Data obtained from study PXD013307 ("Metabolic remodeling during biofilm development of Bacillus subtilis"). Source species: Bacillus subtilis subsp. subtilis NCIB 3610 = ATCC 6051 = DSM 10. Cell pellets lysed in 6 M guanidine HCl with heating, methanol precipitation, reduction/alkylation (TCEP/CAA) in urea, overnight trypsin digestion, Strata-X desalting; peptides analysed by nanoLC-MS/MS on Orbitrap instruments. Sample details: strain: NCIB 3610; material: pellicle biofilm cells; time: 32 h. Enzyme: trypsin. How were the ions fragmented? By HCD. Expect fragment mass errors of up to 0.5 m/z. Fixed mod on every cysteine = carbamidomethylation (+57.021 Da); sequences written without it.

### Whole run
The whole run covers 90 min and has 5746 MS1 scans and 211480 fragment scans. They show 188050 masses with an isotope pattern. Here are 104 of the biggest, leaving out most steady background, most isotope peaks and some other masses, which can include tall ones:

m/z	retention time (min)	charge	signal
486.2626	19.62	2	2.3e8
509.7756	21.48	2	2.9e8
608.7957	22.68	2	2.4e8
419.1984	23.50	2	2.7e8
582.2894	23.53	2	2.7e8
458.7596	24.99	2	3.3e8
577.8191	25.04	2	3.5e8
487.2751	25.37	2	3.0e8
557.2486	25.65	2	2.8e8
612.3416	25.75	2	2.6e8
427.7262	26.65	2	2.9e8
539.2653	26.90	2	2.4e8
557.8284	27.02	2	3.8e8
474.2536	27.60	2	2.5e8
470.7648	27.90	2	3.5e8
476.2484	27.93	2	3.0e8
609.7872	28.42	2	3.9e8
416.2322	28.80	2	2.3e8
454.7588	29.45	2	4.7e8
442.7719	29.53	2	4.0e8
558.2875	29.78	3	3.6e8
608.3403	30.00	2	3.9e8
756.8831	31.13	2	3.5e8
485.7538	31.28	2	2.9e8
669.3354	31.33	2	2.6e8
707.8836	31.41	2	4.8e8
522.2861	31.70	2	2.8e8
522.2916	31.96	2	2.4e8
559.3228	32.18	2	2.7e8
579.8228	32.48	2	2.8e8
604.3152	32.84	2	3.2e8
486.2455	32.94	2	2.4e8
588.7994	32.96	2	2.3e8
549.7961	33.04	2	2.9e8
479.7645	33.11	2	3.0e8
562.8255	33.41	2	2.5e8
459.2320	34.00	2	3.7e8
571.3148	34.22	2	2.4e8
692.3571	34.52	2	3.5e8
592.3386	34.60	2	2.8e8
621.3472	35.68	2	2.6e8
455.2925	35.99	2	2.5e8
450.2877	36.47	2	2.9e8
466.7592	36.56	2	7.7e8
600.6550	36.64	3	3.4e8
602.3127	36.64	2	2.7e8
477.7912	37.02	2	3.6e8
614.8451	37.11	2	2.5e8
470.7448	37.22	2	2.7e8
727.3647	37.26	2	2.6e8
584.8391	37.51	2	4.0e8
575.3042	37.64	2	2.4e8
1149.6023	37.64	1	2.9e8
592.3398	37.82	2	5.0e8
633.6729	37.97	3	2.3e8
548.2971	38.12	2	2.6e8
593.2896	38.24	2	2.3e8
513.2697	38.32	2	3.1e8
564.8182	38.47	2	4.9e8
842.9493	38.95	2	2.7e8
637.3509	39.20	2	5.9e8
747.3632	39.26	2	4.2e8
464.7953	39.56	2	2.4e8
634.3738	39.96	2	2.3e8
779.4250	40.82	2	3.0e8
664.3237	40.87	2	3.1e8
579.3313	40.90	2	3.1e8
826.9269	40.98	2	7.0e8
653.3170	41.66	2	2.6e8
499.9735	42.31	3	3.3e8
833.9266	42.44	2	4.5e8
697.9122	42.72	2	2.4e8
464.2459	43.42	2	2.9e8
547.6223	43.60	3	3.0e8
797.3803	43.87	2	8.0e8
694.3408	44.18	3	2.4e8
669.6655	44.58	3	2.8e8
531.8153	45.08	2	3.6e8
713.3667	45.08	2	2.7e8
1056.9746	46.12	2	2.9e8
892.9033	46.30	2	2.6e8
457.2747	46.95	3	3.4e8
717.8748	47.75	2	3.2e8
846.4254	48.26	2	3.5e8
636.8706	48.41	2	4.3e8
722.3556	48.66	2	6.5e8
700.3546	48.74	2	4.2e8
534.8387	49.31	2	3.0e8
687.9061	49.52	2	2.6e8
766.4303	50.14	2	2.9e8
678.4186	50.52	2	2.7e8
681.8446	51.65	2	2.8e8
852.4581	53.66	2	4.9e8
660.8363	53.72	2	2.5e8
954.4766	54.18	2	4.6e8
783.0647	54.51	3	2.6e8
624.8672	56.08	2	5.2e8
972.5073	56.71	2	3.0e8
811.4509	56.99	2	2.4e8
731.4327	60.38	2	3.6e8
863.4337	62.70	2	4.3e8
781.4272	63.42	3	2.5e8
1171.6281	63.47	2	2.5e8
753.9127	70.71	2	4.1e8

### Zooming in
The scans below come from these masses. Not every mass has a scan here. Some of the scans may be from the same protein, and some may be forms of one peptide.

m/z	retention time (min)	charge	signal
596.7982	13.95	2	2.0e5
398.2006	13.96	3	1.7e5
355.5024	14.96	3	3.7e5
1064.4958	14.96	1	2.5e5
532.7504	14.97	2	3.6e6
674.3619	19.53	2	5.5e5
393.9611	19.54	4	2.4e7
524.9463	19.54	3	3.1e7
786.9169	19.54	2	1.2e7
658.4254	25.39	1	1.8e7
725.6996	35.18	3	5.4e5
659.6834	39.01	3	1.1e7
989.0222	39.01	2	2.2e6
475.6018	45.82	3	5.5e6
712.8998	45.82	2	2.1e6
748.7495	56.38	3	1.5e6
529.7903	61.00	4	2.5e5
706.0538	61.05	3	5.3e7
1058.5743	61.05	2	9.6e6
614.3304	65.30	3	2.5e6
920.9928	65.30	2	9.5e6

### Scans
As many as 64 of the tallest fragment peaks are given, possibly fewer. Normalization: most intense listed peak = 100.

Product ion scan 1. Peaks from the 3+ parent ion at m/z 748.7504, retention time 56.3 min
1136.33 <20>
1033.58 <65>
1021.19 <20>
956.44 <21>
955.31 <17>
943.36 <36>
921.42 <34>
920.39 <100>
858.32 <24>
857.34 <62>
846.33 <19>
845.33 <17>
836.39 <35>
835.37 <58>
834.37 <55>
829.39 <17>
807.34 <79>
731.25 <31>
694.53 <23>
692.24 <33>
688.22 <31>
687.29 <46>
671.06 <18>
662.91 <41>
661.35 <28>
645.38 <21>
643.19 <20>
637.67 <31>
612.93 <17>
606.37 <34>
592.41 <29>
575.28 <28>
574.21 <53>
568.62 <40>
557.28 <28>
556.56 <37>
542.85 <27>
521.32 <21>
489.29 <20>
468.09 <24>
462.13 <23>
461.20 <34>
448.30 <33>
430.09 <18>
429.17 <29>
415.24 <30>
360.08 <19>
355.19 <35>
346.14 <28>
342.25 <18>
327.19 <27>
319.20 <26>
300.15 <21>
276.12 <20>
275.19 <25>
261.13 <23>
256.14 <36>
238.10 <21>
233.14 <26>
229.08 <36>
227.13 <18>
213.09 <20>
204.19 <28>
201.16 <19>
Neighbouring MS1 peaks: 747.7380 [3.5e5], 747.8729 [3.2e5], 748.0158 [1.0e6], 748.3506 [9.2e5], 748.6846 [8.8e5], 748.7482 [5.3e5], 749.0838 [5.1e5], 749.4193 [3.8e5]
Sequence: KFKQEPVPSAVILDMLETAK
Conf.: almost certain
Protein: Putative NAD(P)H nitroreductase YfhC (yfhC, O31571)
Fragment assignments:
1136.33 <20> <n/a>
1033.58 <65> <y9>
1021.19 <20> <n/a>
956.44 <21> <n/a>
955.31 <17> <n/a>
943.36 <36> <n/a>
921.42 <34> <y8 iso1>
920.39 <100> <y8>
858.32 <24> <n/a>
857.34 <62> <b7 or y16++>
846.33 <19> <n/a>
845.33 <17> <n/a>
836.39 <35> <n/a>
835.37 <58> <n/a>
834.37 <55> <n/a>
829.39 <17> <a7>
807.34 <79> <y7>
731.25 <31> <n/a>
694.53 <23> <y13++>
692.24 <33> <y6>
688.22 <31> <n/a>
687.29 <46> <n/a>
671.06 <18> <n/a>
662.91 <41> <b12++>
661.35 <28> <b5>
645.38 <21> <n/a>
643.19 <20> <n/a>
637.67 <31> <n/a>
612.93 <17> <n/a>
606.37 <34> <b11++>
592.41 <29> <n/a>
575.28 <28> <n/a>
574.21 <53> <n/a>
568.62 <40> <n/a>
557.28 <28> <n/a>
556.56 <37> <b10++>
542.85 <27> <n/a>
521.32 <21> <b9++>
489.29 <20> <n/a>
468.09 <24> <n/a>
462.13 <23> <n/a>
461.20 <34> <n/a>
448.30 <33> <y4>
430.09 <18> <n/a>
429.17 <29> <b7++>
415.24 <30> <n/a>
360.08 <19> <n/a>
355.19 <35> <n/a>
346.14 <28> <n/a>
342.25 <18> <n/a>
327.19 <27> <n/a>
319.20 <26> <y3>
300.15 <21> <n/a>
276.12 <20> <n/a>
275.19 <25> <n/a>
261.13 <23> <n/a>
256.14 <36> <n/a>
238.10 <21> <n/a>
233.14 <26> <n/a>
229.08 <36> <n/a>
227.13 <18> <n/a>
213.09 <20> <n/a>
204.19 <28> <n/a>
201.16 <19> <y2-NH3>

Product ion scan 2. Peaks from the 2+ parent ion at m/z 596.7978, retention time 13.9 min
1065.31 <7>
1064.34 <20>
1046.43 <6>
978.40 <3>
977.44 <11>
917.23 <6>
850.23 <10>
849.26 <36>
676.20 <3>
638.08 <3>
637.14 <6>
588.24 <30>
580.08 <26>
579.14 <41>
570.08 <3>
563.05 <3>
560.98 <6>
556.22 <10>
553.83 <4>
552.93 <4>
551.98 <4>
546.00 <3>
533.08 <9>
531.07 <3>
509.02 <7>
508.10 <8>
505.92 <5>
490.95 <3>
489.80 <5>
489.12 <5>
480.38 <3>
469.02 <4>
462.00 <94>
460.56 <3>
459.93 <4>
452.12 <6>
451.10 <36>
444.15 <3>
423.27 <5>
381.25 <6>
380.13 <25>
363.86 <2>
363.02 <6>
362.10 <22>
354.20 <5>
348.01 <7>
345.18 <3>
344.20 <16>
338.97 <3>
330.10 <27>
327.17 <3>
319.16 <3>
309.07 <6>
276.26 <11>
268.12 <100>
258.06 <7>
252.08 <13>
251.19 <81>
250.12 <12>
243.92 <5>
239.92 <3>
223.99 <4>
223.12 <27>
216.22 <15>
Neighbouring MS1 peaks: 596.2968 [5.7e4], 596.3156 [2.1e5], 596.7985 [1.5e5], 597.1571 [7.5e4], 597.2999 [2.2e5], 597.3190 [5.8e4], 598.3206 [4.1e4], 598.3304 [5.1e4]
Sequence: KSKPDMTEEK
Conf.: almost certain
Protein: Putative NAD(P)H nitroreductase YfhC (yfhC, O31571)
Fragment assignments:
1065.31 <7> <y9 iso1>
1064.34 <20> <y9>
1046.43 <6> <n/a>
978.40 <3> <y8 iso1>
977.44 <11> <y8>
917.23 <6> <n/a>
850.23 <10> <y7 iso1>
849.26 <36> <y7>
676.20 <3> <n/a>
638.08 <3> <y5 iso1>
637.14 <6> <y5>
588.24 <30> <n/a>
580.08 <26> <n/a>
579.14 <41> <n/a>
570.08 <3> <n/a>
563.05 <3> <n/a>
560.98 <6> <n/a>
556.22 <10> <b5>
553.83 <4> <n/a>
552.93 <4> <n/a>
551.98 <4> <n/a>
546.00 <3> <n/a>
533.08 <9> <y9++>
531.07 <3> <n/a>
509.02 <7> <n/a>
508.10 <8> <n/a>
505.92 <5> <n/a>
490.95 <3> <n/a>
489.80 <5> <n/a>
489.12 <5> <n/a>
480.38 <3> <n/a>
469.02 <4> <n/a>
462.00 <94> <n/a>
460.56 <3> <n/a>
459.93 <4> <n/a>
452.12 <6> <n/a>
451.10 <36> <n/a>
444.15 <3> <n/a>
423.27 <5> <b4-H2O>
381.25 <6> <n/a>
380.13 <25> <n/a>
363.86 <2> <n/a>
363.02 <6> <n/a>
362.10 <22> <n/a>
354.20 <5> <n/a>
348.01 <7> <n/a>
345.18 <3> <n/a>
344.20 <16> <b3>
338.97 <3> <n/a>
330.10 <27> <n/a>
327.17 <3> <b3-NH3>
319.16 <3> <y5++>
309.07 <6> <n/a>
276.26 <11> <y2>
268.12 <100> <n/a>
258.06 <7> <y2-H2O>
252.08 <13> <n/a>
251.19 <81> <n/a>
250.12 <12> <n/a>
243.92 <5> <n/a>
239.92 <3> <n/a>
223.99 <4> <n/a>
223.12 <27> <n/a>
216.22 <15> <b2>

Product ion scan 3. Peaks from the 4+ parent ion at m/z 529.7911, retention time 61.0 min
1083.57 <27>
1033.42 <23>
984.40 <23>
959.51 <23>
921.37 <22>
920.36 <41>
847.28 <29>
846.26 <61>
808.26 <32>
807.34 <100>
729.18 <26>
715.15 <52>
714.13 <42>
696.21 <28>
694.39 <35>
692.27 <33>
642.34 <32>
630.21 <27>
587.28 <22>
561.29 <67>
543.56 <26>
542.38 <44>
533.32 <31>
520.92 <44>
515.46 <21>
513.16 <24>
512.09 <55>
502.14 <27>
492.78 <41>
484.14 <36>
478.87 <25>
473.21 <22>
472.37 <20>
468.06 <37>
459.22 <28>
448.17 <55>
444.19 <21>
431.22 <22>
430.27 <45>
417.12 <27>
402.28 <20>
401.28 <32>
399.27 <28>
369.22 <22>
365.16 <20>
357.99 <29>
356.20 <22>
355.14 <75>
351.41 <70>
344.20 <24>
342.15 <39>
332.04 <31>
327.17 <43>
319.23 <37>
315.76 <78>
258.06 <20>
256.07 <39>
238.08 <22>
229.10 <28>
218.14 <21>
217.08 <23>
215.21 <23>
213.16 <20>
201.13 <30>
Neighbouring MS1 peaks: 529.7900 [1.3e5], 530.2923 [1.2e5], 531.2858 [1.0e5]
Compared with scan 1, this peptide measures about 128.09 Da lighter. The peaks in common include scan 1's y3, y4, y6, y7, y8, y9 and y13++. Moved by the same mass, divided by the ion's charge: scan 1's b7++ to 365.16 (b6++ here), b10++ to 492.78 (b9++ here), b11++ to 542.38 (b10++ here).
Sequence: FKQEPVPSAVILDMLETAK
Conf.: almost certain
Protein: Putative NAD(P)H nitroreductase YfhC (yfhC, O31571)
Fragment assignments:
1083.57 <27> <b10>
1033.42 <23> <y9>
984.40 <23> <b9>
959.51 <23> <n/a>
921.37 <22> <y8 iso1>
920.36 <41> <y8>
847.28 <29> <n/a>
846.26 <61> <n/a>
808.26 <32> <y7 iso1>
807.34 <100> <y7>
729.18 <26> <n/a>
715.15 <52> <n/a>
714.13 <42> <n/a>
696.21 <28> <n/a>
694.39 <35> <y13++>
692.27 <33> <y6>
642.34 <32> <n/a>
630.21 <27> <b5>
587.28 <22> <n/a>
561.29 <67> <y5>
543.56 <26> <n/a>
542.38 <44> <b10++>
533.32 <31> <b4 or b10-H2O++>
520.92 <44> <n/a>
515.46 <21> <n/a>
513.16 <24> <n/a>
512.09 <55> <n/a>
502.14 <27> <n/a>
492.78 <41> <b9++>
484.14 <36> <n/a>
478.87 <25> <n/a>
473.21 <22> <n/a>
472.37 <20> <n/a>
468.06 <37> <n/a>
459.22 <28> <n/a>
448.17 <55> <y4>
444.19 <21> <n/a>
431.22 <22> <n/a>
430.27 <45> <n/a>
417.12 <27> <n/a>
402.28 <20> <n/a>
401.28 <32> <n/a>
399.27 <28> <n/a>
369.22 <22> <n/a>
365.16 <20> <b6++>
357.99 <29> <n/a>
356.20 <22> <n/a>
355.14 <75> <n/a>
351.41 <70> <n/a>
344.20 <24> <n/a>
342.15 <39> <n/a>
332.04 <31> <n/a>
327.17 <43> <n/a>
319.23 <37> <y3>
315.76 <78> <b5++>
258.06 <20> <b2-H2O>
256.07 <39> <n/a>
238.08 <22> <n/a>
229.10 <28> <n/a>
218.14 <21> <y2>
217.08 <23> <n/a>
215.21 <23> <n/a>
213.16 <20> <n/a>
201.13 <30> <n/a>

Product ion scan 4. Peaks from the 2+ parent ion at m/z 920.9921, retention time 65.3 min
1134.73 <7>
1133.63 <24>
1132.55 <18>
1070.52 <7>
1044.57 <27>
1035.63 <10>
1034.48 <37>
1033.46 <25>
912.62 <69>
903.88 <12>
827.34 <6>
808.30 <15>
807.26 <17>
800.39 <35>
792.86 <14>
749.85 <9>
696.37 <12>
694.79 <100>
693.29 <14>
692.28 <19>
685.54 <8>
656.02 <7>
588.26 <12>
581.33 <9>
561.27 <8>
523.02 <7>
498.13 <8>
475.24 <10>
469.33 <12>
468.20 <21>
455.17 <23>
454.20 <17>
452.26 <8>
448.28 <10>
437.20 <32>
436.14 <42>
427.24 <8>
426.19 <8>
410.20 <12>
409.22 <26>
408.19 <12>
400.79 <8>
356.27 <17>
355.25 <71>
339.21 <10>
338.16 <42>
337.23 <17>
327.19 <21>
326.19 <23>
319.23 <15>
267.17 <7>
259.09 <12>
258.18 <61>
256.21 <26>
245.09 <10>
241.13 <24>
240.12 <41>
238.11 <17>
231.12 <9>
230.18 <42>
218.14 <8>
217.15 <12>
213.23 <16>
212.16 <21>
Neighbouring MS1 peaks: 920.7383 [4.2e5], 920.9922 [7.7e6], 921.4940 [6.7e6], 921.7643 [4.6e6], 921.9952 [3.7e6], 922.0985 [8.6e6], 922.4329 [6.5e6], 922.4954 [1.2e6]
Against scan 3, this peptide measures about 275.17 Da lighter. Recurring here: scan 3's y3, y4, y5, y7, y9 and y13++. Moved by the same mass: that scan's b5 to 355.25 (b3 here).
Sequence: QEPVPSAVILDMLETAK
Conf.: almost certain
Protein: Putative NAD(P)H nitroreductase YfhC (yfhC, O31571)
Fragment assignments:
1134.73 <7> <n/a>
1133.63 <24> <n/a>
1132.55 <18> <y10>
1070.52 <7> <n/a>
1044.57 <27> <n/a>
1035.63 <10> <b10 iso1>
1034.48 <37> <b10>
1033.46 <25> <y9>
912.62 <69> <n/a>
903.88 <12> <n/a>
827.34 <6> <n/a>
808.30 <15> <n/a>
807.26 <17> <y7>
800.39 <35> <n/a>
792.86 <14> <n/a>
749.85 <9> <n/a>
696.37 <12> <n/a>
694.79 <100> <y13++>
693.29 <14> <n/a>
692.28 <19> <y6 or b7-NH3>
685.54 <8> <y13-H2O++>
656.02 <7> <n/a>
588.26 <12> <n/a>
581.33 <9> <n/a>
561.27 <8> <y5>
523.02 <7> <n/a>
498.13 <8> <n/a>
475.24 <10> <n/a>
469.33 <12> <n/a>
468.20 <21> <n/a>
455.17 <23> <n/a>
454.20 <17> <b4>
452.26 <8> <n/a>
448.28 <10> <y4>
437.20 <32> <n/a>
436.14 <42> <b4-H2O>
427.24 <8> <n/a>
426.19 <8> <a4>
410.20 <12> <n/a>
409.22 <26> <n/a>
408.19 <12> <n/a>
400.79 <8> <n/a>
356.27 <17> <b3 iso1>
355.25 <71> <b3>
339.21 <10> <n/a>
338.16 <42> <b3-NH3>
337.23 <17> <n/a>
327.19 <21> <n/a>
326.19 <23> <n/a>
319.23 <15> <y3>
267.17 <7> <n/a>
259.09 <12> <n/a>
258.18 <61> <b2>
256.21 <26> <n/a>
245.09 <10> <n/a>
241.13 <24> <n/a>
240.12 <41> <b2-H2O>
238.11 <17> <n/a>
231.12 <9> <n/a>
230.18 <42> <a2>
218.14 <8> <n/a>
217.15 <12> <n/a>
213.23 <16> <n/a>
212.16 <21> <n/a>

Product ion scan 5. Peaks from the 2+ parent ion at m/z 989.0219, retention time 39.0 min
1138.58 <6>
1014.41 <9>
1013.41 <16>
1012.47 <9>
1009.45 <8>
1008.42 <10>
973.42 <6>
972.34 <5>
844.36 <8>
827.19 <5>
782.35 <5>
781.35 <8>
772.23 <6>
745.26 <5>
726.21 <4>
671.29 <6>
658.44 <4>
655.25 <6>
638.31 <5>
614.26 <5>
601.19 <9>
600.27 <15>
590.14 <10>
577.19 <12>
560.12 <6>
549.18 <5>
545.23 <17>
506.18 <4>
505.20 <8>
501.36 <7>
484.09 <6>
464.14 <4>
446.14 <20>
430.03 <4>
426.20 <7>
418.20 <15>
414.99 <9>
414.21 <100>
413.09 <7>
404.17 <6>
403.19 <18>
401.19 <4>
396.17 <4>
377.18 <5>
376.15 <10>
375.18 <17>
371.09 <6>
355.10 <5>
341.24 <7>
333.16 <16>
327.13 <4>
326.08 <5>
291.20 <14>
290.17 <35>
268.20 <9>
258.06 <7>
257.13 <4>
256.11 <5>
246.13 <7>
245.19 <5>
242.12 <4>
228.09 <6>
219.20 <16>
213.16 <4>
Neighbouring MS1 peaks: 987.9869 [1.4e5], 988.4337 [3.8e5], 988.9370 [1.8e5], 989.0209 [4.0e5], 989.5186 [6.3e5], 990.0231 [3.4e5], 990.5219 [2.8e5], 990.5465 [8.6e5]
Sequence: FAAIIQTGYPDEAPEVKK
Conf.: highly likely
Protein: Putative NAD(P)H nitroreductase YfhC (yfhC, O31571)
Fragment assignments:
1138.58 <6> <n/a>
1014.41 <9> <n/a>
1013.41 <16> <n/a>
1012.47 <9> <y9>
1009.45 <8> <n/a>
1008.42 <10> <n/a>
973.42 <6> <n/a>
972.34 <5> <n/a>
844.36 <8> <y15++>
827.19 <5> <n/a>
782.35 <5> <n/a>
781.35 <8> <n/a>
772.23 <6> <n/a>
745.26 <5> <b7>
726.21 <4> <n/a>
671.29 <6> <y6>
658.44 <4> <n/a>
655.25 <6> <n/a>
638.31 <5> <n/a>
614.26 <5> <n/a>
601.19 <9> <n/a>
600.27 <15> <y5>
590.14 <10> <n/a>
577.19 <12> <n/a>
560.12 <6> <n/a>
549.18 <5> <n/a>
545.23 <17> <n/a>
506.18 <4> <n/a>
505.20 <8> <n/a>
501.36 <7> <n/a>
484.09 <6> <n/a>
464.14 <4> <n/a>
446.14 <20> <n/a>
430.03 <4> <n/a>
426.20 <7> <n/a>
418.20 <15> <n/a>
414.99 <9> <n/a>
414.21 <100> <n/a>
413.09 <7> <n/a>
404.17 <6> <b4 iso1>
403.19 <18> <b4>
401.19 <4> <n/a>
396.17 <4> <n/a>
377.18 <5> <n/a>
376.15 <10> <n/a>
375.18 <17> <a4>
371.09 <6> <n/a>
355.10 <5> <n/a>
341.24 <7> <n/a>
333.16 <16> <n/a>
327.13 <4> <n/a>
326.08 <5> <n/a>
291.20 <14> <n/a>
290.17 <35> <b3>
268.20 <9> <n/a>
258.06 <7> <y2-NH3>
257.13 <4> <n/a>
256.11 <5> <n/a>
246.13 <7> <n/a>
245.19 <5> <n/a>
242.12 <4> <n/a>
228.09 <6> <n/a>
219.20 <16> <b2>
213.16 <4> <n/a>

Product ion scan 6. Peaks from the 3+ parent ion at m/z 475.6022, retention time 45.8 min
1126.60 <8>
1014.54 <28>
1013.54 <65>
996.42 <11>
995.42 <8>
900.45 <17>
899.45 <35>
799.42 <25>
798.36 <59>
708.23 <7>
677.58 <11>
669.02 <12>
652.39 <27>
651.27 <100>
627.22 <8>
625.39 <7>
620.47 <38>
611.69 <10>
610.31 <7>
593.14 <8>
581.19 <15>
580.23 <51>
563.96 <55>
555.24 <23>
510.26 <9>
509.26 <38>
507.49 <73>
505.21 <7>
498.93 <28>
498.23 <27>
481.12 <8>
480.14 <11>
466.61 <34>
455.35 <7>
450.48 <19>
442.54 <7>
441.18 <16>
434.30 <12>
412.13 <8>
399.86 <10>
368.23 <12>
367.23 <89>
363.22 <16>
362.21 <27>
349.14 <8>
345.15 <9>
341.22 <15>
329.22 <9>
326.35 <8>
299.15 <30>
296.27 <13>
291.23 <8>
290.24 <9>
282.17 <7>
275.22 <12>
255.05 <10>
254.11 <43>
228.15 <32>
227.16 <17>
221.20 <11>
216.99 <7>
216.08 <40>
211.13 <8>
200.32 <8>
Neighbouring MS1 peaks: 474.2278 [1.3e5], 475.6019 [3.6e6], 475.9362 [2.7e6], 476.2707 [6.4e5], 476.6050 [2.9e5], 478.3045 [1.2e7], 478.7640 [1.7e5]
Sequence: ANLINTFAAFSKK
Conf.: almost certain
Protein: Putative NAD(P)H nitroreductase YfhC (yfhC, O31571)
Fragment assignments:
1126.60 <8> <y10>
1014.54 <28> <y9 iso1>
1013.54 <65> <y9>
996.42 <11> <y9-NH3>
995.42 <8> <n/a>
900.45 <17> <y8 iso1>
899.45 <35> <y8>
799.42 <25> <y7 iso1>
798.36 <59> <y7>
708.23 <7> <n/a>
677.58 <11> <y12++>
669.02 <12> <n/a>
652.39 <27> <y6 iso1>
651.27 <100> <y6>
627.22 <8> <b6>
625.39 <7> <n/a>
620.47 <38> <y11++>
611.69 <10> <n/a>
610.31 <7> <b6-NH3>
593.14 <8> <n/a>
581.19 <15> <y5 iso1>
580.23 <51> <y5>
563.96 <55> <y10++>
555.24 <23> <n/a>
510.26 <9> <y4 iso1>
509.26 <38> <y4>
507.49 <73> <y9++>
505.21 <7> <n/a>
498.93 <28> <n/a>
498.23 <27> <a5 or y9-H2O++>
481.12 <8> <n/a>
480.14 <11> <n/a>
466.61 <34> <n/a>
455.35 <7> <n/a>
450.48 <19> <y8++>
442.54 <7> <n/a>
441.18 <16> <y8-H2O++>
434.30 <12> <n/a>
412.13 <8> <b4>
399.86 <10> <y7++>
368.23 <12> <n/a>
367.23 <89> <n/a>
363.22 <16> <n/a>
362.21 <27> <y3>
349.14 <8> <n/a>
345.15 <9> <y3-NH3>
341.22 <15> <n/a>
329.22 <9> <n/a>
326.35 <8> <y6++>
299.15 <30> <b3>
296.27 <13> <n/a>
291.23 <8> <n/a>
290.24 <9> <n/a>
282.17 <7> <b3-NH3>
275.22 <12> <y2>
255.05 <10> <n/a>
254.11 <43> <n/a>
228.15 <32> <n/a>
227.16 <17> <n/a>
221.20 <11> <n/a>
216.99 <7> <n/a>
216.08 <40> <n/a>
211.13 <8> <n/a>
200.32 <8> <n/a>

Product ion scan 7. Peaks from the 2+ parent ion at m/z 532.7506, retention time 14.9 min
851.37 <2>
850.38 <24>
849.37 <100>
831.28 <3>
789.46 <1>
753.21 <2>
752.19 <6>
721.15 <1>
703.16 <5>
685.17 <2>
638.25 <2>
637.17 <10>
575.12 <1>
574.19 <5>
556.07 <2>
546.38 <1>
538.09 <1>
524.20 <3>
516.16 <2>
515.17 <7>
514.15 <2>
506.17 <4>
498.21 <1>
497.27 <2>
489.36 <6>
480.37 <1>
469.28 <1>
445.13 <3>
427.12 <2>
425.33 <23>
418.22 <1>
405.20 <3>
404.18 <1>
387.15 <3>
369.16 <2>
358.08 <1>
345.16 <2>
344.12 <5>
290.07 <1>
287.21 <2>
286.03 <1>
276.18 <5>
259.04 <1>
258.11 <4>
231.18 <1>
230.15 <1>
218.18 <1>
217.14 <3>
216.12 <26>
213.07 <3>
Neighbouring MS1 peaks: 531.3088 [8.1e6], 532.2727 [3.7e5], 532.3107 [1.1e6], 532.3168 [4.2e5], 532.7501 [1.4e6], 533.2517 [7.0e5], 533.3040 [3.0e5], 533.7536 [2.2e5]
Against scan 2, this peptide measures about 128.09 Da lighter. Shared peaks include that scan's y2, y5 and y7. Moved by the same mass: scan 2's b3 to 216.12 (b2 here).
Sequence: SKPDMTEEK
Conf.: almost certain
Protein: Putative NAD(P)H nitroreductase YfhC (yfhC, O31571)
Fragment assignments:
851.37 <2> <n/a>
850.38 <24> <y7 iso1>
849.37 <100> <y7>
831.28 <3> <y7-H2O>
789.46 <1> <n/a>
753.21 <2> <y6 iso1>
752.19 <6> <y6>
721.15 <1> <n/a>
703.16 <5> <n/a>
685.17 <2> <n/a>
638.25 <2> <y5 iso1>
637.17 <10> <y5>
575.12 <1> <n/a>
574.19 <5> <n/a>
556.07 <2> <n/a>
546.38 <1> <n/a>
538.09 <1> <n/a>
524.20 <3> <n/a>
516.16 <2> <n/a>
515.17 <7> <n/a>
514.15 <2> <n/a>
506.17 <4> <y4>
498.21 <1> <n/a>
497.27 <2> <n/a>
489.36 <6> <n/a>
480.37 <1> <n/a>
469.28 <1> <n/a>
445.13 <3> <n/a>
427.12 <2> <n/a>
425.33 <23> <y7++>
418.22 <1> <n/a>
405.20 <3> <y3>
404.18 <1> <n/a>
387.15 <3> <y3-H2O>
369.16 <2> <n/a>
358.08 <1> <n/a>
345.16 <2> <n/a>
344.12 <5> <n/a>
290.07 <1> <n/a>
287.21 <2> <n/a>
286.03 <1> <n/a>
276.18 <5> <y2>
259.04 <1> <n/a>
258.11 <4> <y2-H2O>
231.18 <1> <n/a>
230.15 <1> <n/a>
218.18 <1> <n/a>
217.14 <3> <n/a>
216.12 <26> <b2>
213.07 <3> <n/a>

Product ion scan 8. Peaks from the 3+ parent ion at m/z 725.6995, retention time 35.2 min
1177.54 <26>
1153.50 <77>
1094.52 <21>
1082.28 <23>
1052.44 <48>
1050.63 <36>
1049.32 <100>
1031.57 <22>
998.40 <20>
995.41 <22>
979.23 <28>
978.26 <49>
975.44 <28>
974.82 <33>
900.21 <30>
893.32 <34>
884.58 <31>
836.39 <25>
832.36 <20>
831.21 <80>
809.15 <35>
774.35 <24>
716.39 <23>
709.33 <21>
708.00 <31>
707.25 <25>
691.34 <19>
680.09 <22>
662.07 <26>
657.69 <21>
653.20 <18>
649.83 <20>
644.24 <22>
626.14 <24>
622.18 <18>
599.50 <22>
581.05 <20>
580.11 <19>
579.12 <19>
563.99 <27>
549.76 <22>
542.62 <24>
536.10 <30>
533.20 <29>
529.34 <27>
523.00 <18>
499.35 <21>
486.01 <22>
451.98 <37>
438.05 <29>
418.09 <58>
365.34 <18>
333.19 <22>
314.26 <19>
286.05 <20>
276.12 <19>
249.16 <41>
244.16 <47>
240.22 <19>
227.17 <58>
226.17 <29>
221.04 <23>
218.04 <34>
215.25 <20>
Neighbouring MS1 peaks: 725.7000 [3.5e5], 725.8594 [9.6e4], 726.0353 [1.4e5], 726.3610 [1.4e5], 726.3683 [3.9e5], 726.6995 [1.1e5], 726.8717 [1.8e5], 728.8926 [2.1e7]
Sequence: ILYDKEVHQAFGLQDNER
Conf.: almost certain
Protein: Putative NAD(P)H nitroreductase YfhC (yfhC, O31571)
Fragment assignments:
1177.54 <26> <y10>
1153.50 <77> <n/a>
1094.52 <21> <n/a>
1082.28 <23> <n/a>
1052.44 <48> <n/a>
1050.63 <36> <n/a>
1049.32 <100> <y9>
1031.57 <22> <y17++>
998.40 <20> <b8>
995.41 <22> <n/a>
979.23 <28> <y8 iso1>
978.26 <49> <y8>
975.44 <28> <n/a>
974.82 <33> <y16++>
900.21 <30> <n/a>
893.32 <34> <y15++>
884.58 <31> <n/a>
836.39 <25> <n/a>
832.36 <20> <y7 iso1>
831.21 <80> <y7>
809.15 <35> <n/a>
774.35 <24> <y6>
716.39 <23> <n/a>
709.33 <21> <n/a>
708.00 <31> <n/a>
707.25 <25> <y12++>
691.34 <19> <n/a>
680.09 <22> <n/a>
662.07 <26> <n/a>
657.69 <21> <y11++>
653.20 <18> <n/a>
649.83 <20> <n/a>
644.24 <22> <n/a>
626.14 <24> <n/a>
622.18 <18> <n/a>
599.50 <22> <b10++>
581.05 <20> <n/a>
580.11 <19> <n/a>
579.12 <19> <n/a>
563.99 <27> <b9++>
549.76 <22> <n/a>
542.62 <24> <n/a>
536.10 <30> <n/a>
533.20 <29> <y4>
529.34 <27> <n/a>
523.00 <18> <n/a>
499.35 <21> <n/a>
486.01 <22> <n/a>
451.98 <37> <n/a>
438.05 <29> <n/a>
418.09 <58> <y3>
365.34 <18> <n/a>
333.19 <22> <n/a>
314.26 <19> <n/a>
286.05 <20> <y2-H2O>
276.12 <19> <n/a>
249.16 <41> <n/a>
244.16 <47> <n/a>
240.22 <19> <n/a>
227.17 <58> <b2>
226.17 <29> <n/a>
221.04 <23> <n/a>
218.04 <34> <n/a>
215.25 <20> <n/a>

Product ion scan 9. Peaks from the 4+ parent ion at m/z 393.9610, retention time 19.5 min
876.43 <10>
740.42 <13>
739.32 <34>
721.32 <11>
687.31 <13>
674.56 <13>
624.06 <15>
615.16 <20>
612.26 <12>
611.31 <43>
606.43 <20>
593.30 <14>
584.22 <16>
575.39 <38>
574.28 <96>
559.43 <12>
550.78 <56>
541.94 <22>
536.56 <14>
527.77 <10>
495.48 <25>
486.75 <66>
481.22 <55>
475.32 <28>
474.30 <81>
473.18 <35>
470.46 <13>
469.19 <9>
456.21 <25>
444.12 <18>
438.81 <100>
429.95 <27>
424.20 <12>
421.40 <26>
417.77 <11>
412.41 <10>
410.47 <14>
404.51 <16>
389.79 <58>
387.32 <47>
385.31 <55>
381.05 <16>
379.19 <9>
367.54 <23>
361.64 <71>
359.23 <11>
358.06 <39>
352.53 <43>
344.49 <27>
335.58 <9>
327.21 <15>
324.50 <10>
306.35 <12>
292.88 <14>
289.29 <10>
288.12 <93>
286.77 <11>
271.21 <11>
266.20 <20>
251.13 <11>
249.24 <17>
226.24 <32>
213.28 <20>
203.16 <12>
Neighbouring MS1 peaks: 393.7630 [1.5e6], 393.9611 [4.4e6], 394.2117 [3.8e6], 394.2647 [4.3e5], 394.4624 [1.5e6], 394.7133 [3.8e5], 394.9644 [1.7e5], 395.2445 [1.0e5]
Sequence: PQTEQIHQHSVLR
Conf.: almost certain
Protein: Putative NAD(P)H nitroreductase YfhC (yfhC, O31571)
Fragment assignments:
876.43 <10> <y7>
740.42 <13> <y6 iso1>
739.32 <34> <y6>
721.32 <11> <n/a>
687.31 <13> <n/a>
674.56 <13> <y11++>
624.06 <15> <y10++>
615.16 <20> <n/a>
612.26 <12> <y5 iso1>
611.31 <43> <y5>
606.43 <20> <n/a>
593.30 <14> <n/a>
584.22 <16> <b5>
575.39 <38> <n/a>
574.28 <96> <n/a>
559.43 <12> <y9++>
550.78 <56> <n/a>
541.94 <22> <n/a>
536.56 <14> <n/a>
527.77 <10> <n/a>
495.48 <25> <y8++>
486.75 <66> <n/a>
481.22 <55> <n/a>
475.32 <28> <y4 iso1>
474.30 <81> <y4>
473.18 <35> <n/a>
470.46 <13> <n/a>
469.19 <9> <n/a>
456.21 <25> <b4>
444.12 <18> <n/a>
438.81 <100> <y7++>
429.95 <27> <n/a>
424.20 <12> <n/a>
421.40 <26> <n/a>
417.77 <11> <b7++>
412.41 <10> <n/a>
410.47 <14> <n/a>
404.51 <16> <n/a>
389.79 <58> <prec-H2O++++>
387.32 <47> <y3>
385.31 <55> <n/a>
381.05 <16> <n/a>
379.19 <9> <n/a>
367.54 <23> <n/a>
361.64 <71> <n/a>
359.23 <11> <n/a>
358.06 <39> <n/a>
352.53 <43> <n/a>
344.49 <27> <n/a>
335.58 <9> <n/a>
327.21 <15> <b3>
324.50 <10> <n/a>
306.35 <12> <y5++>
292.88 <14> <n/a>
289.29 <10> <n/a>
288.12 <93> <y2>
286.77 <11> <n/a>
271.21 <11> <y2-NH3>
266.20 <20> <n/a>
251.13 <11> <n/a>
249.24 <17> <n/a>
226.24 <32> <b2>
213.28 <20> <n/a>
203.16 <12> <n/a>

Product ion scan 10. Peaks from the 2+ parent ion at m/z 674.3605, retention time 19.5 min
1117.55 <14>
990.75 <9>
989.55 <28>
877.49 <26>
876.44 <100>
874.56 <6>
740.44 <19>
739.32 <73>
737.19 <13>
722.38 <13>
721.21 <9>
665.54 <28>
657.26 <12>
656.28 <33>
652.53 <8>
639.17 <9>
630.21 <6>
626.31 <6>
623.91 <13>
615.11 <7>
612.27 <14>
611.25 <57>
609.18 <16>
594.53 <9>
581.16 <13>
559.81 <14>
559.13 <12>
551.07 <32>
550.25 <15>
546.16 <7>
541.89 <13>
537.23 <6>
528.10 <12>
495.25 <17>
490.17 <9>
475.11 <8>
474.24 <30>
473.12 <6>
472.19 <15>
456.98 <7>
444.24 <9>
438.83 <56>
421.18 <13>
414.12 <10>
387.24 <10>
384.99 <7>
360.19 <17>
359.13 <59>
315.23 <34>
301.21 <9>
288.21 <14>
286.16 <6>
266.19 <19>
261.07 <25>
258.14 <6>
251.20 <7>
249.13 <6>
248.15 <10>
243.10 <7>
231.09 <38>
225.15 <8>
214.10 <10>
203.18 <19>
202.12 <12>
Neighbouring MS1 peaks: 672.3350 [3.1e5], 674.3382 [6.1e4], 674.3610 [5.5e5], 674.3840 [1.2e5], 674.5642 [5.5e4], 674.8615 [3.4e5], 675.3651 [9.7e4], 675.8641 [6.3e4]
Compared with scan 9, this peptide measures about 225.11 Da lighter. The two peak together, so the shorter may have broken off the longer in the ion source. Shared peaks include that scan's y3, y4, y5, y6, y7, y7++, y8++ and y10++. Shifted by that mass: scan 9's b4 to 231.09 (b2 here), b5 to 359.13 (b3 here).
Sequence: TEQIHQHSVLR
Conf.: almost certain
Protein: Putative NAD(P)H nitroreductase YfhC (yfhC, O31571)
Fragment assignments:
1117.55 <14> <y9>
990.75 <9> <n/a>
989.55 <28> <y8>
877.49 <26> <y7 iso1>
876.44 <100> <y7>
874.56 <6> <b7>
740.44 <19> <y6 iso1>
739.32 <73> <y6>
737.19 <13> <b6>
722.38 <13> <y6-NH3>
721.21 <9> <n/a>
665.54 <28> <prec-H2O++>
657.26 <12> <n/a>
656.28 <33> <n/a>
652.53 <8> <n/a>
639.17 <9> <n/a>
630.21 <6> <n/a>
626.31 <6> <n/a>
623.91 <13> <y10++>
615.11 <7> <n/a>
612.27 <14> <y5 iso1>
611.25 <57> <y5>
609.18 <16> <b5>
594.53 <9> <n/a>
581.16 <13> <n/a>
559.81 <14> <n/a>
559.13 <12> <n/a>
551.07 <32> <n/a>
550.25 <15> <n/a>
546.16 <7> <n/a>
541.89 <13> <n/a>
537.23 <6> <n/a>
528.10 <12> <n/a>
495.25 <17> <y8++>
490.17 <9> <n/a>
475.11 <8> <y4 iso1>
474.24 <30> <y4>
473.12 <6> <b4 iso1>
472.19 <15> <b4>
456.98 <7> <n/a>
444.24 <9> <a4>
438.83 <56> <y7++>
421.18 <13> <n/a>
414.12 <10> <n/a>
387.24 <10> <y3>
384.99 <7> <n/a>
360.19 <17> <b3 iso1>
359.13 <59> <b3>
315.23 <34> <n/a>
301.21 <9> <n/a>
288.21 <14> <y2>
286.16 <6> <n/a>
266.19 <19> <n/a>
261.07 <25> <n/a>
258.14 <6> <n/a>
251.20 <7> <n/a>
249.13 <6> <n/a>
248.15 <10> <n/a>
243.10 <7> <n/a>
231.09 <38> <b2>
225.15 <8> <n/a>
214.10 <10> <n/a>
203.18 <19> <a2>
202.12 <12> <n/a>

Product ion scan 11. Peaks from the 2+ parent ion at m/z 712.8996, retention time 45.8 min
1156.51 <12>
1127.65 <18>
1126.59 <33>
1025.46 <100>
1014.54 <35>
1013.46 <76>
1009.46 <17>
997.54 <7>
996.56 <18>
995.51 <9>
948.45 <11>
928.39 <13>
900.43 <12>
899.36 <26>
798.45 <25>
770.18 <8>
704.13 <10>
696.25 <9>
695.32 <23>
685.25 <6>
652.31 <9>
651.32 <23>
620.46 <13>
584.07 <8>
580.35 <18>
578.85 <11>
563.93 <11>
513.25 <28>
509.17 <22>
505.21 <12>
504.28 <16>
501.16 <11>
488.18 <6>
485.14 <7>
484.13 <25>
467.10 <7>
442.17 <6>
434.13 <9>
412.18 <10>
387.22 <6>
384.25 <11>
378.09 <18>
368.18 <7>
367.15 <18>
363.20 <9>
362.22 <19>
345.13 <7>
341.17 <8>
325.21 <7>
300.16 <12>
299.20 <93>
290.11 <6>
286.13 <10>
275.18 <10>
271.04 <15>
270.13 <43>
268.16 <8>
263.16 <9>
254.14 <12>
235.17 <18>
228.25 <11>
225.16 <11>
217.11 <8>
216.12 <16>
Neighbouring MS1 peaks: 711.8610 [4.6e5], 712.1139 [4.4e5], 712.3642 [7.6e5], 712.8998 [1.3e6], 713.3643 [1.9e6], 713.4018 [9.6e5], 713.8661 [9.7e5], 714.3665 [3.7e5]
Same neutral mass as scan 6, in a different charge state and at about the same time. Shared peaks include scan 6's y3, y5, y6, y7, y9, y10, y10++ and y11++.
Sequence: ANLINTFAAFSKK
Conf.: almost certain
Protein: Putative NAD(P)H nitroreductase YfhC (yfhC, O31571)
Fragment assignments:
1156.51 <12> <n/a>
1127.65 <18> <y10 iso1>
1126.59 <33> <y10>
1025.46 <100> <n/a>
1014.54 <35> <y9 iso1>
1013.46 <76> <y9>
1009.46 <17> <n/a>
997.54 <7> <n/a>
996.56 <18> <n/a>
995.51 <9> <y9-H2O>
948.45 <11> <n/a>
928.39 <13> <n/a>
900.43 <12> <n/a>
899.36 <26> <y8 or b9-NH3>
798.45 <25> <y7>
770.18 <8> <n/a>
704.13 <10> <prec-H2O++>
696.25 <9> <n/a>
695.32 <23> <n/a>
685.25 <6> <n/a>
652.31 <9> <y6 iso1>
651.32 <23> <y6>
620.46 <13> <y11++>
584.07 <8> <n/a>
580.35 <18> <y5>
578.85 <11> <n/a>
563.93 <11> <y10++>
513.25 <28> <n/a>
509.17 <22> <b5-NH3 or y4>
505.21 <12> <n/a>
504.28 <16> <n/a>
501.16 <11> <n/a>
488.18 <6> <n/a>
485.14 <7> <n/a>
484.13 <25> <n/a>
467.10 <7> <n/a>
442.17 <6> <n/a>
434.13 <9> <n/a>
412.18 <10> <b4>
387.22 <6> <n/a>
384.25 <11> <a4>
378.09 <18> <n/a>
368.18 <7> <n/a>
367.15 <18> <n/a>
363.20 <9> <n/a>
362.22 <19> <y3>
345.13 <7> <y3-NH3>
341.17 <8> <n/a>
325.21 <7> <n/a>
300.16 <12> <n/a>
299.20 <93> <b3>
290.11 <6> <n/a>
286.13 <10> <n/a>
275.18 <10> <y2>
271.04 <15> <n/a>
270.13 <43> <n/a>
268.16 <8> <n/a>
263.16 <9> <n/a>
254.14 <12> <n/a>
235.17 <18> <n/a>
228.25 <11> <n/a>
225.16 <11> <n/a>
217.11 <8> <n/a>
216.12 <16> <n/a>

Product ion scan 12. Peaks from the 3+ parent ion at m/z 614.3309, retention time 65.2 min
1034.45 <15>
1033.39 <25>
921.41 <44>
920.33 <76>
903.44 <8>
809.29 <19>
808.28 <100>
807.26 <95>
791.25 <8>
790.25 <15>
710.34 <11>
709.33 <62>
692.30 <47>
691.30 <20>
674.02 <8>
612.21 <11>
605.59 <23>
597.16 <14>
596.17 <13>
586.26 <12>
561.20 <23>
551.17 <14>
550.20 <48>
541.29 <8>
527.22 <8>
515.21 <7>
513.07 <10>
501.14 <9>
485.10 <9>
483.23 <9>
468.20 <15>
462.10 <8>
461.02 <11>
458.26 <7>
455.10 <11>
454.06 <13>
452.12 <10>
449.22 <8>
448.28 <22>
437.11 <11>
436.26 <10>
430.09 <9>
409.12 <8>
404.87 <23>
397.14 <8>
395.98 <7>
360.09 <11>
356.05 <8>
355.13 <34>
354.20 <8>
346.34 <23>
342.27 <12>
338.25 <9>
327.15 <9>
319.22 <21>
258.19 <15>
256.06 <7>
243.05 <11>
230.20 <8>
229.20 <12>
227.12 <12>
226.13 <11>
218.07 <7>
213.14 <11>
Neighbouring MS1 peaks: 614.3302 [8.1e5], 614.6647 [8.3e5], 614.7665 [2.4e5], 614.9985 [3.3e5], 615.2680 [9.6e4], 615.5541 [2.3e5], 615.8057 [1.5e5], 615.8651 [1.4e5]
Same neutral mass as scan 4, in a different charge state and at about the same time. Shared peaks include that scan's b3, b4, y3, y4, y5, y7 and y9.
Sequence: QEPVPSAVILDMLETAK
Conf.: almost certain
Protein: Putative NAD(P)H nitroreductase YfhC (yfhC, O31571)
Fragment assignments:
1034.45 <15> <n/a>
1033.39 <25> <y9>
921.41 <44> <n/a>
920.33 <76> <y8>
903.44 <8> <n/a>
809.29 <19> <b8 iso1>
808.28 <100> <b8>
807.26 <95> <y7>
791.25 <8> <n/a>
790.25 <15> <y7-NH3 or b8-H2O>
710.34 <11> <b7 iso1>
709.33 <62> <b7>
692.30 <47> <y6>
691.30 <20> <n/a>
674.02 <8> <n/a>
612.21 <11> <n/a>
605.59 <23> <n/a>
597.16 <14> <n/a>
596.17 <13> <n/a>
586.26 <12> <n/a>
561.20 <23> <y5>
551.17 <14> <n/a>
550.20 <48> <n/a>
541.29 <8> <n/a>
527.22 <8> <n/a>
515.21 <7> <n/a>
513.07 <10> <n/a>
501.14 <9> <n/a>
485.10 <9> <n/a>
483.23 <9> <n/a>
468.20 <15> <n/a>
462.10 <8> <n/a>
461.02 <11> <b9++ or y8++>
458.26 <7> <n/a>
455.10 <11> <n/a>
454.06 <13> <b4>
452.12 <10> <n/a>
449.22 <8> <y4 iso1>
448.28 <22> <y4>
437.11 <11> <b4-NH3>
436.26 <10> <n/a>
430.09 <9> <y4-H2O>
409.12 <8> <n/a>
404.87 <23> <b8++>
397.14 <8> <n/a>
395.98 <7> <n/a>
360.09 <11> <n/a>
356.05 <8> <b3 iso1>
355.13 <34> <b3>
354.20 <8> <n/a>
346.34 <23> <n/a>
342.27 <12> <n/a>
338.25 <9> <n/a>
327.15 <9> <a3>
319.22 <21> <y3>
258.19 <15> <n/a>
256.06 <7> <n/a>
243.05 <11> <n/a>
230.20 <8> <n/a>
229.20 <12> <n/a>
227.12 <12> <n/a>
226.13 <11> <n/a>
218.07 <7> <y2>
213.14 <11> <n/a>

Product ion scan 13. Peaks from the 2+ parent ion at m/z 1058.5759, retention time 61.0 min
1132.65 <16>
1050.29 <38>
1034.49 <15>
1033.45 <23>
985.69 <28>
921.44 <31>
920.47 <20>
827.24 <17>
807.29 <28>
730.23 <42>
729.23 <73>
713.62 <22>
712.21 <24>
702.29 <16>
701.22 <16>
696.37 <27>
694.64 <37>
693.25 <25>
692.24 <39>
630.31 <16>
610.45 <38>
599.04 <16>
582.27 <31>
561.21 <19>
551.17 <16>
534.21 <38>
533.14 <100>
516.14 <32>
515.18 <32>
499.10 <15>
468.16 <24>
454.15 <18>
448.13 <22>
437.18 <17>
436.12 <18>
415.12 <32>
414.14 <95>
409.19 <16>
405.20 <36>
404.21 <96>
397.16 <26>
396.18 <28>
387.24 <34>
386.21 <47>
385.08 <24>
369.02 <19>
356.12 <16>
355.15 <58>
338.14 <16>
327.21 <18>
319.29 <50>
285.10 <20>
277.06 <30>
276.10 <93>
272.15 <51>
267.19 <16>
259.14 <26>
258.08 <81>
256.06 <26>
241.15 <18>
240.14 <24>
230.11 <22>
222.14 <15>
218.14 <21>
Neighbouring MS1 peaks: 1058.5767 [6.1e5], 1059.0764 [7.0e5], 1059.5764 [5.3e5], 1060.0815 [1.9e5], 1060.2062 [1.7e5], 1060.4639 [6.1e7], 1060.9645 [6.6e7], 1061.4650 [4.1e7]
The same neutral mass as scan 3, at another charge and at about the same time. Shared peaks include that scan's y3, y4, y5, y6, y7, y8, y9 and y13++.
Sequence: FKQEPVPSAVILDMLETAK
Conf.: almost certain
Protein: Putative NAD(P)H nitroreductase YfhC (yfhC, O31571)
Fragment assignments:
1132.65 <16> <y10>
1050.29 <38> <prec-NH3++>
1034.49 <15> <y9 iso1>
1033.45 <23> <y9>
985.69 <28> <n/a>
921.44 <31> <y17++>
920.47 <20> <y8>
827.24 <17> <n/a>
807.29 <28> <y7>
730.23 <42> <b6 iso1>
729.23 <73> <b6>
713.62 <22> <n/a>
712.21 <24> <b6-NH3>
702.29 <16> <n/a>
701.22 <16> <a6>
696.37 <27> <n/a>
694.64 <37> <y13++>
693.25 <25> <n/a>
692.24 <39> <y6>
630.31 <16> <b5>
610.45 <38> <n/a>
599.04 <16> <n/a>
582.27 <31> <n/a>
561.21 <19> <y5>
551.17 <16> <n/a>
534.21 <38> <b4 iso1>
533.14 <100> <b4>
516.14 <32> <b4-NH3>
515.18 <32> <b4-H2O>
499.10 <15> <n/a>
468.16 <24> <n/a>
454.15 <18> <n/a>
448.13 <22> <y4>
437.18 <17> <n/a>
436.12 <18> <n/a>
415.12 <32> <n/a>
414.14 <95> <n/a>
409.19 <16> <n/a>
405.20 <36> <b3 iso1>
404.21 <96> <b3>
397.16 <26> <n/a>
396.18 <28> <n/a>
387.24 <34> <n/a>
386.21 <47> <b3-H2O>
385.08 <24> <n/a>
369.02 <19> <n/a>
356.12 <16> <n/a>
355.15 <58> <n/a>
338.14 <16> <n/a>
327.21 <18> <n/a>
319.29 <50> <y3>
285.10 <20> <n/a>
277.06 <30> <n/a>
276.10 <93> <b2>
272.15 <51> <n/a>
267.19 <16> <n/a>
259.14 <26> <n/a>
258.08 <81> <b2-H2O>
256.06 <26> <n/a>
241.15 <18> <n/a>
240.14 <24> <n/a>
230.11 <22> <n/a>
222.14 <15> <n/a>
218.14 <21> <y2>

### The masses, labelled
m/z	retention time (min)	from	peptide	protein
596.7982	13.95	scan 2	KSKPDMTEEK	yfhC
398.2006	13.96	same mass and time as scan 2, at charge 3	KSKPDMTEEK	yfhC
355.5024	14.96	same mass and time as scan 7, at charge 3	SKPDMTEEK	yfhC
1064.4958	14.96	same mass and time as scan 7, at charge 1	SKPDMTEEK	yfhC
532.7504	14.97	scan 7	SKPDMTEEK	yfhC
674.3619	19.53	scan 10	TEQIHQHSVLR	yfhC
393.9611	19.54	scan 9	PQTEQIHQHSVLR	yfhC
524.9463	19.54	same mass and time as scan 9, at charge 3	PQTEQIHQHSVLR	yfhC
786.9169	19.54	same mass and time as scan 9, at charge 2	PQTEQIHQHSVLR	yfhC
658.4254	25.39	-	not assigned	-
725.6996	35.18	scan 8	ILYDKEVHQAFGLQDNER	yfhC
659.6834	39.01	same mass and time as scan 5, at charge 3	FAAIIQTGYPDEAPEVKK	yfhC
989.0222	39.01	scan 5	FAAIIQTGYPDEAPEVKK	yfhC
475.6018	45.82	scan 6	ANLINTFAAFSKK	yfhC
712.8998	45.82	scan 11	ANLINTFAAFSKK	yfhC
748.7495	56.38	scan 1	KFKQEPVPSAVILDMLETAK	yfhC
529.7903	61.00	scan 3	FKQEPVPSAVILDMLETAK	yfhC
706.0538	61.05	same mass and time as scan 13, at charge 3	FKQEPVPSAVILDMLETAK	yfhC
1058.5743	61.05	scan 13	FKQEPVPSAVILDMLETAK	yfhC
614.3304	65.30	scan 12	QEPVPSAVILDMLETAK	yfhC
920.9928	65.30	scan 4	QEPVPSAVILDMLETAK	yfhC

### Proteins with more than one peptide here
- Scans 1, 2, 3, 4, 5, 6, 7, 8, 9, 10, 11, 12 and 13: 10 peptides of Putative NAD(P)H nitroreductase YfhC (yfhC, O31571). These scans cover residues 2-14, 25-44, 67-88 and 148-183 of its 194 residues.